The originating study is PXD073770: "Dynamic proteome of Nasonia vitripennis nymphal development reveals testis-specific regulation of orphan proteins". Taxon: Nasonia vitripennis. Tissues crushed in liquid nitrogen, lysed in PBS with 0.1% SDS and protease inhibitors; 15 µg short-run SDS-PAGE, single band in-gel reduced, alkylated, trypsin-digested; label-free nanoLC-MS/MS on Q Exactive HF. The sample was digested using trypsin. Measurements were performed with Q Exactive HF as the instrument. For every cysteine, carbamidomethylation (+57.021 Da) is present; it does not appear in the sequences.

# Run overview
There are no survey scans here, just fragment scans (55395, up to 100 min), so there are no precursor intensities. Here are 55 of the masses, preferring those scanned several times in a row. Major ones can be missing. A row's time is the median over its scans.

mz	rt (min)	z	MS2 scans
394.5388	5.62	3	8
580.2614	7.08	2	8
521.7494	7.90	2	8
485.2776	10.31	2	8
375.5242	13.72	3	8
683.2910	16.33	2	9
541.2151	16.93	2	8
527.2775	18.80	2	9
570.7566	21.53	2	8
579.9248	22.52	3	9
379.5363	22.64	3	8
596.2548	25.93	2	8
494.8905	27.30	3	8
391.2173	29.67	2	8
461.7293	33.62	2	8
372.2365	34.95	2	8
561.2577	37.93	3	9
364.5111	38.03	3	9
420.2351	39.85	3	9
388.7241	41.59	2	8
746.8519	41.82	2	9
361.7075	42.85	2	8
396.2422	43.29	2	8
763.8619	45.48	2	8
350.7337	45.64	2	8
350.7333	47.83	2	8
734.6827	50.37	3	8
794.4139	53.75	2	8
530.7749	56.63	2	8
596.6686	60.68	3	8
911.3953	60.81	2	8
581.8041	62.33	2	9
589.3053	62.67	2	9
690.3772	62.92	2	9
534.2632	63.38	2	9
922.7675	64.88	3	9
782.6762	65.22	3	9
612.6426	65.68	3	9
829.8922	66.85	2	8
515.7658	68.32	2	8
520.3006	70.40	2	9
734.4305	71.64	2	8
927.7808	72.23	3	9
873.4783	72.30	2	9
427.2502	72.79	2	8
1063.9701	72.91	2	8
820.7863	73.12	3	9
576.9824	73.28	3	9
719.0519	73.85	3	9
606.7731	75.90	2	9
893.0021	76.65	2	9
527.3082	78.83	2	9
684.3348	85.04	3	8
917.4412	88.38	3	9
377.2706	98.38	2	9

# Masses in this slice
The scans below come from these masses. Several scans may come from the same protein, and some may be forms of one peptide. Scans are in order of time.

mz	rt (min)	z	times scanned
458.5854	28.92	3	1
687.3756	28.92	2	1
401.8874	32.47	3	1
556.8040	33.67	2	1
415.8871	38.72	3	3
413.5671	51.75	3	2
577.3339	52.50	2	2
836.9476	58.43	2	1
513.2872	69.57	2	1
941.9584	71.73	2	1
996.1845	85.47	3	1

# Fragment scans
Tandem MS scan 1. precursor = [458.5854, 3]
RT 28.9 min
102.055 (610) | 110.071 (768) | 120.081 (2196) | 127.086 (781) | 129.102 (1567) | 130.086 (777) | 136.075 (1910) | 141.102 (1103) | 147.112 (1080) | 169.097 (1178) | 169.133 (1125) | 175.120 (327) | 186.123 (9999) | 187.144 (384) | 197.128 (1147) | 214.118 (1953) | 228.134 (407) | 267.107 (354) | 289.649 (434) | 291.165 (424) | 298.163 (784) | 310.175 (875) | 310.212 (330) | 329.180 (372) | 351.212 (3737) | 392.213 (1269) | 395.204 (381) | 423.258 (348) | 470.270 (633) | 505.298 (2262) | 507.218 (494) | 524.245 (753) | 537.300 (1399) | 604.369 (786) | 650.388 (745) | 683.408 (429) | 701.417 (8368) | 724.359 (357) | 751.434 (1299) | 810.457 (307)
Sequence: KEHEVTINLYK
Est. probability: 99%
Other possibilities: none in contention
Peak identities:
147.112,y1
310.175,y2
423.258,y3
537.300,y4
650.388,y5
751.434,y6
395.204,b3
524.245,b4
724.359,b6
129.102,y1-H2O
130.086,y1-NH3
507.218,b4-NH3
329.180,int(TIN)
102.055,E immonium
110.071,H immonium
136.075,Y immonium

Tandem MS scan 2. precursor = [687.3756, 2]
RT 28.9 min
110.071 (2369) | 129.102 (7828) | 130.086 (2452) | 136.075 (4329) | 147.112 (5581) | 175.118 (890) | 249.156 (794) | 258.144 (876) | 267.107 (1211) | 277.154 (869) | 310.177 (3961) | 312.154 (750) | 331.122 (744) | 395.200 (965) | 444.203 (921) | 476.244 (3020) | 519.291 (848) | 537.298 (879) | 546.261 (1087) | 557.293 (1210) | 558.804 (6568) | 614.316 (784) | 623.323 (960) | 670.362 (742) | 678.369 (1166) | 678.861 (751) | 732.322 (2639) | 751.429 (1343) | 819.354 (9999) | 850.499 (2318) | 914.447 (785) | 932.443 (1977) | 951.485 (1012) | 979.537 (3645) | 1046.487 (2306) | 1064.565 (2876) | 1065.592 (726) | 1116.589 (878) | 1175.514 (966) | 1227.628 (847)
Same neutral mass as scan 1, in a different charge state and at about the same time. Shared peaks include that scan's b3, y1, y2, y4 and y6.
Sequence: KEHEVTINLYK
Est. probability: 99%
Other possibilities: none in contention
Peak identities:
147.112,y1
310.177,y2
537.298,y4
751.429,y6
850.499,y7
979.537,y8
1116.589,y9
558.804,y9²⁺
623.323,y10²⁺
258.144,b2
395.200,b3
312.154,b5²⁺
951.485,b8
476.244,b8²⁺
1064.565,b9
1227.628,b10
614.316,b10²⁺
129.102,y1-H2O
130.086,y1-NH3
519.291,y4-H2O
678.369,p-H2O²⁺
678.861,p-NH3²⁺
249.156,int(LY-CO)
267.107,int(EH)
277.154,int(LY)
110.071,H immonium
136.075,Y immonium
Probably co-isolated: LSENLSADQGADR (2+), giving y1 175.118, b4 444.203, y5 546.261, y7 732.322, y8 819.354, y11 1175.514

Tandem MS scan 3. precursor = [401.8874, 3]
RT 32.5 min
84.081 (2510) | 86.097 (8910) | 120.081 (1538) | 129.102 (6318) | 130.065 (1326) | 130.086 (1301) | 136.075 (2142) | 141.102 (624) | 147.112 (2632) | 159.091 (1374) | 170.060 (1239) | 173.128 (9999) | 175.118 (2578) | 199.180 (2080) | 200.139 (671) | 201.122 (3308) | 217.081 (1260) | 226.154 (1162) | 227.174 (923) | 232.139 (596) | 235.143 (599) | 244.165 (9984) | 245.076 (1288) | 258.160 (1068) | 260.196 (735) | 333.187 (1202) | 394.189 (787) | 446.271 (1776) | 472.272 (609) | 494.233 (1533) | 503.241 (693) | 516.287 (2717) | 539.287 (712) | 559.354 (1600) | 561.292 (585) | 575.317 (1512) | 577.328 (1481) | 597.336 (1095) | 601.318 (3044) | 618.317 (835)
Sequence: unassigned

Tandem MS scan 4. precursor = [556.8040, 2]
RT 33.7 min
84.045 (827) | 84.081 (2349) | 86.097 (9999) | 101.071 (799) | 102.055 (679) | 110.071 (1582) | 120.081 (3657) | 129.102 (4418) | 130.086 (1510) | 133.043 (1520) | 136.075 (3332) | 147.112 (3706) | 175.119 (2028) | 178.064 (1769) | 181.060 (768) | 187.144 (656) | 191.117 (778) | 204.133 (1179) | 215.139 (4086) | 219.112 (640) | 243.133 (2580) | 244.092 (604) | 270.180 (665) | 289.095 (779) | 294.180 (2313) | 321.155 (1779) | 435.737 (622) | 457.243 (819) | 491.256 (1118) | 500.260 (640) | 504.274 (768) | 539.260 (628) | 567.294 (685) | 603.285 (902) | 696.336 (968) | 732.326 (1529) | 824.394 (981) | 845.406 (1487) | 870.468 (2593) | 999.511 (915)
Sequence: IEADKVYFK
Est. probability: 99%
Other possibilities: none in contention
Peak identities:
147.112,y1
294.180,y2
457.243,y3
870.468,y7
435.737,y7²⁺
999.511,y8
500.260,y8²⁺
243.133,b2
129.102,y1-H2O
130.086,y1-NH3
491.256,y8-H2O²⁺
215.139,a2
84.045,E-H2O immonium
84.081,K-NH3 immonium
86.097,L/I immonium
102.055,E immonium
120.081,F immonium
136.075,Y immonium
Probably co-isolated: LGVIEDAQNR (2+), giving y1 175.119, b3 270.180, y5 603.285, y6 732.326, y7 845.406

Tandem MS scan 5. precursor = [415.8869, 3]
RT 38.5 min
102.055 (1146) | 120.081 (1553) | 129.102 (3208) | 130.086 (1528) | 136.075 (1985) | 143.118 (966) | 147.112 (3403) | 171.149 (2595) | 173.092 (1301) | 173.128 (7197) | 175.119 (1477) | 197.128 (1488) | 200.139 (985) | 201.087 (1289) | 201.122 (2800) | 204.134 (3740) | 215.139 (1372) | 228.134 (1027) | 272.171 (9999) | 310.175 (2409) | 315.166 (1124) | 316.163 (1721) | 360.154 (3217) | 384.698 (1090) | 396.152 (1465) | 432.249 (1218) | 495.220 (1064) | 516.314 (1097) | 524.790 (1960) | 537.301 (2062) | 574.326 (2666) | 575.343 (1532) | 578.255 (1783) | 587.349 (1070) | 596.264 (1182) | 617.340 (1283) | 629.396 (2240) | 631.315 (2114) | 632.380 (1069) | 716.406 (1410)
Relative to scan 1, this peptide measures about 128.10 Da lighter. Recurring here: that scan's y1, y2 and y4. Moved by the same mass: scan 1's b4 to 396.152 (b3 here), b6 to 596.264 (b5 here).
Sequence: EHEVTINLYK
Est. probability: 99%
Other possibilities: none in contention
Peak identities:
147.112,y1
310.175,y2
537.301,y4
396.152,b3
495.220,b4
596.264,b5
129.102,y1-H2O
130.086,y1-NH3
578.255,b5-H2O
102.055,a1
136.075,Y immonium

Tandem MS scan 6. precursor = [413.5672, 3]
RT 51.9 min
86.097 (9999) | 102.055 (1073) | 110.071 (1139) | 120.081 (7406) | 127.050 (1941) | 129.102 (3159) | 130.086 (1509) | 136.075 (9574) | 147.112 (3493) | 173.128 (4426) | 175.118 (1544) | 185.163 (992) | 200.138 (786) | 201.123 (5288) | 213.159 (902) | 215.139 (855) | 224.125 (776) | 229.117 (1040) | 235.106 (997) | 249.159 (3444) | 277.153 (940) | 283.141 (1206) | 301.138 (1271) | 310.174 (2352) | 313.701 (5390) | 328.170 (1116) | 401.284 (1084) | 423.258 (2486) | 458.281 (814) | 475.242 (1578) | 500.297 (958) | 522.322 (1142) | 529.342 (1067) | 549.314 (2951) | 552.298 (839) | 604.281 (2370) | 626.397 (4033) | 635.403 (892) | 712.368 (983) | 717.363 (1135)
Sequence: GRNFELVLYK
Est. probability: 99%
Other possibilities: none in contention
Peak identities:
147.112,y1
310.174,y2
423.258,y3
522.322,y4
635.403,y5
328.170,b3
475.242,b4
604.281,b5
717.363,b6
129.102,y1-H2O
130.086,y1-NH3
229.117,b4-H2O²⁺
185.163,int(LV-CO)
213.159,int(LV)
249.159,int(LY-CO)
277.153,int(LY)
86.097,L/I immonium
102.055,E immonium
120.081,F immonium
136.075,Y immonium

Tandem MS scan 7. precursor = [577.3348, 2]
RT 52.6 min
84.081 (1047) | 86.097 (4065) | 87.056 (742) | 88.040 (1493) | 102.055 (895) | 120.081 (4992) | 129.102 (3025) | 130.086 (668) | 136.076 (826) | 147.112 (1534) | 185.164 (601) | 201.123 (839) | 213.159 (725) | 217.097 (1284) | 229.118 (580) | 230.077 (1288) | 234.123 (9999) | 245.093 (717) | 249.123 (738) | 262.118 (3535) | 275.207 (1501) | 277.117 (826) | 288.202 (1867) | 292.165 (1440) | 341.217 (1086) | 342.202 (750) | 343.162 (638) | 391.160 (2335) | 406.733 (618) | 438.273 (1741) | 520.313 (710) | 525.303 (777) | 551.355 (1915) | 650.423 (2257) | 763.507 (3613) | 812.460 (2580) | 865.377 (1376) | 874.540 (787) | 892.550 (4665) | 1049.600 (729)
Sequence: NFELVLYKK
Est. probability: 99%
Other possibilities: none in contention
Peak identities:
147.112,y1
275.207,y2
438.273,y3
551.355,y4
650.423,y5
763.507,y6
892.550,y7
520.313,y8²⁺
262.118,b2
391.160,b3
129.102,y1-H2O
130.086,y1-NH3
874.540,y7-H2O
245.093,b2-NH3
87.056,a1
234.123,a2
185.164,int(LV-CO)
213.159,int(LV)
249.123,int(FE-CO)
277.117,int(FE)
292.165,int(YK)
342.202,int(ELV)
84.081,K-NH3 immonium
86.097,L/I immonium
102.055,E immonium
120.081,F immonium
136.076,Y immonium

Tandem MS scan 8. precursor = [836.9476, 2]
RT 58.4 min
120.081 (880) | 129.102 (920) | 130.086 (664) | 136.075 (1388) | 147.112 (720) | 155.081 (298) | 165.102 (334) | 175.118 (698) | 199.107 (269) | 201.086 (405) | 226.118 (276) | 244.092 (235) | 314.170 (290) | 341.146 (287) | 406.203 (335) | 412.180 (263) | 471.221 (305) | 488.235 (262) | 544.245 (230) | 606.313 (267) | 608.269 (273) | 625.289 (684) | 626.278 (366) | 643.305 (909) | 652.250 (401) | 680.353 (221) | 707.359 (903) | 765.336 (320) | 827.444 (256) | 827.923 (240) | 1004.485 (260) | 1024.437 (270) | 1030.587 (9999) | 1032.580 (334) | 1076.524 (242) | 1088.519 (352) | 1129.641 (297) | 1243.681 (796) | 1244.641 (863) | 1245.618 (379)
Sequence: ATAGENVPLITTVSSGR
Est. probability: 90%
Other possibilities: none in contention
Peak identities:
175.118,y1
406.203,y4
606.313,y6
707.359,y7
1030.587,y10
1129.641,y11
1243.681,y12
544.245,b6
643.305,b7
155.081,b2-H2O
226.118,b3-H2O
412.180,b5-H2O
625.289,b7-H2O
626.278,b7-NH3
244.092,int(EN)

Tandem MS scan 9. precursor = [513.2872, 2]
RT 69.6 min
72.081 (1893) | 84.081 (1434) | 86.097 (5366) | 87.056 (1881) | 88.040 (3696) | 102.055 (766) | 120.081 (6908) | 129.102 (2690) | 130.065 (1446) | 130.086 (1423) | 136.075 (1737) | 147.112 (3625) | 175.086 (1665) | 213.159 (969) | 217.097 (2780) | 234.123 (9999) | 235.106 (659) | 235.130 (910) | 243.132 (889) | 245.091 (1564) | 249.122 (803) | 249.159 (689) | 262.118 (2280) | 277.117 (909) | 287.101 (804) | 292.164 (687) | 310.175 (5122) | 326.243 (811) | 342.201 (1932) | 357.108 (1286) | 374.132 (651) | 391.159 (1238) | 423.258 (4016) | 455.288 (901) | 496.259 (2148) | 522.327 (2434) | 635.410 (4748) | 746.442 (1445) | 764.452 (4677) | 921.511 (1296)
Relative to scan 7, this peptide measures about 128.10 Da lighter. Shared peaks include scan 7's b2, b3 and y1. Shifted by that mass: scan 7's y3 to 310.175 (y2 here), y4 to 423.258 (y3 here), y5 to 522.327 (y4 here), y6 to 635.410 (y5 here), y7 to 764.452 (y6 here).
Sequence: NFELVLYK
Est. probability: 99%
Other possibilities: none in contention
Peak identities:
147.112,y1
310.175,y2
423.258,y3
522.327,y4
635.410,y5
764.452,y6
262.118,b2
391.159,b3
129.102,y1-H2O
130.086,y1-NH3
292.164,y2-H2O
746.442,y6-H2O
245.091,b2-NH3
374.132,b3-NH3
87.056,a1
234.123,a2
213.159,int(LV)
243.132,int(EL)
249.122,int(FE-CO)
277.117,int(FE)
326.243,int(LVL)
342.201,int(ELV)
455.288,int(ELVL)
72.081,V immonium
84.081,K-NH3 immonium
86.097,L/I immonium
102.055,E immonium
120.081,F immonium
136.075,Y immonium

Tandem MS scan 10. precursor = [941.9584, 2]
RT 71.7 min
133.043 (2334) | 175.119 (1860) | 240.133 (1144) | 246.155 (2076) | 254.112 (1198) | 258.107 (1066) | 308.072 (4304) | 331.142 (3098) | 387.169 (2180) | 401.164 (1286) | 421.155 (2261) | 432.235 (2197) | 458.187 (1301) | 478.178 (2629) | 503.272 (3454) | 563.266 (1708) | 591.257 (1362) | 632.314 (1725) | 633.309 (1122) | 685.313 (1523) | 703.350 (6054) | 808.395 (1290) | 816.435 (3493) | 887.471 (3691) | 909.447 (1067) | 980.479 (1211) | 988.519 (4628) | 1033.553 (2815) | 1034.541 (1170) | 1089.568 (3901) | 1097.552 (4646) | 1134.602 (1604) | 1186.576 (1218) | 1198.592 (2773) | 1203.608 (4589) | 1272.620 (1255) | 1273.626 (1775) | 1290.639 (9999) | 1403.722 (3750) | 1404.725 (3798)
Sequence: (ac)-TQEGQVTPPPVM(ox)WAQR
Est. probability: 90%
Other possibilities: none in contention
Peak identities:
175.119,y1
1097.552,y9
1198.592,y10
401.164,b3
458.187,b4
685.313,b6
980.479,b9
1033.553,y9-CH4SO
1134.602,y10-CH4SO
254.112,b2-H2O
Probably co-isolated: AVCM(ox)LSNTTAIAEAWAR (2+), giving y2 246.155, b3 331.142, y3 432.235, b4 478.178, y4 503.272, b5 591.257, y5 632.314, y6 703.350, y7 816.435, y8 887.471, y9 988.519, y10 1089.568, y11 1203.608, y12 1290.639, y13 1403.722

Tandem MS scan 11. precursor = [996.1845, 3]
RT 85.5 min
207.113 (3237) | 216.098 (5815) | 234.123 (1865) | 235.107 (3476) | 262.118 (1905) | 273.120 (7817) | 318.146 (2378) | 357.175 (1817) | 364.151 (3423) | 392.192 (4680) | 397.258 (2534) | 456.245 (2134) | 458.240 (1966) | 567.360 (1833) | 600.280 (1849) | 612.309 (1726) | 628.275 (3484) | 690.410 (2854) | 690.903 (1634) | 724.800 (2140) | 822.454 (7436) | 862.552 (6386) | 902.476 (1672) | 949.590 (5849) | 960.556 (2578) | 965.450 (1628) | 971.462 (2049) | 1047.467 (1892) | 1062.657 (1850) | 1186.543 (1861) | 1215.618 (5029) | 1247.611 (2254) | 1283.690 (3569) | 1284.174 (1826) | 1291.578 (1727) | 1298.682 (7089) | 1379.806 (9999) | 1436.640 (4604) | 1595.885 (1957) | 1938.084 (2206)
Sequence: SQGFPGFYYPFVN(deam)TPGYLSPVVAVHLK at M+1
Est. probability: 55%
Other possibilities: SQGFPGFYYPFVNTPGYLSPVVAVHLK at M+2 (35%)
Either deamidation, or the instrument picked a heavier isotope.
Peak identities (first sequence):
397.258,y3
567.360,y5
862.552,y8
949.590,y9
1062.657,y10
1379.806,y13
690.410,y13²⁺
1595.885,y15
1283.690,y23²⁺
216.098,b2
273.120,b3
1047.467,b9
1291.578,b11
318.146,int(PGY)
628.275,int(PGFYY)

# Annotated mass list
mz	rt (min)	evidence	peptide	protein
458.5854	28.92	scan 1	KEHEVTINLYK	CS domain-containing protein (A0A7M7G2B4)
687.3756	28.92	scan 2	KEHEVTINLYK	CS domain-containing protein (A0A7M7G2B4)
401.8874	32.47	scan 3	unknown	-
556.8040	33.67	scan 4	IEADKVYFK	CS domain-containing protein (A0A7M7G2B4)
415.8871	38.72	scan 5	EHEVTINLYK	CS domain-containing protein (A0A7M7G2B4)
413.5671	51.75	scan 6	GRNFELVLYK	CS domain-containing protein (A0A7M7G2B4)
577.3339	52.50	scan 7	NFELVLYKK	CS domain-containing protein (A0A7M7G2B4)
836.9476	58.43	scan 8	ATAGENVPLITTVSSGR	GPN-loop GTPase (A0A7M7GGJ2)
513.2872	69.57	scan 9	NFELVLYK	CS domain-containing protein (A0A7M7G2B4)
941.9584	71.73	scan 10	(ac)-TQEGQVTPPPVM(ox)WAQR	CS domain-containing protein (A0A7M7G2B4)
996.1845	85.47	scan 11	SQGFPGFYYPFVN(deam)TPGYLSPVVAVHLK at M+1 (uncertain)	Sodium/potassium-transporting ATPase subunit beta-2 (A0A7M7G5S3)

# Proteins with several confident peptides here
- Scans 1, 2, 4, 5, 6, 7, 9 and 10: 7 peptides of CS domain-containing protein (100114871, A0A7M7G2B4). These scans cover residues 2-17, 37-45, 53-63 and 76-86 of its 178 residues.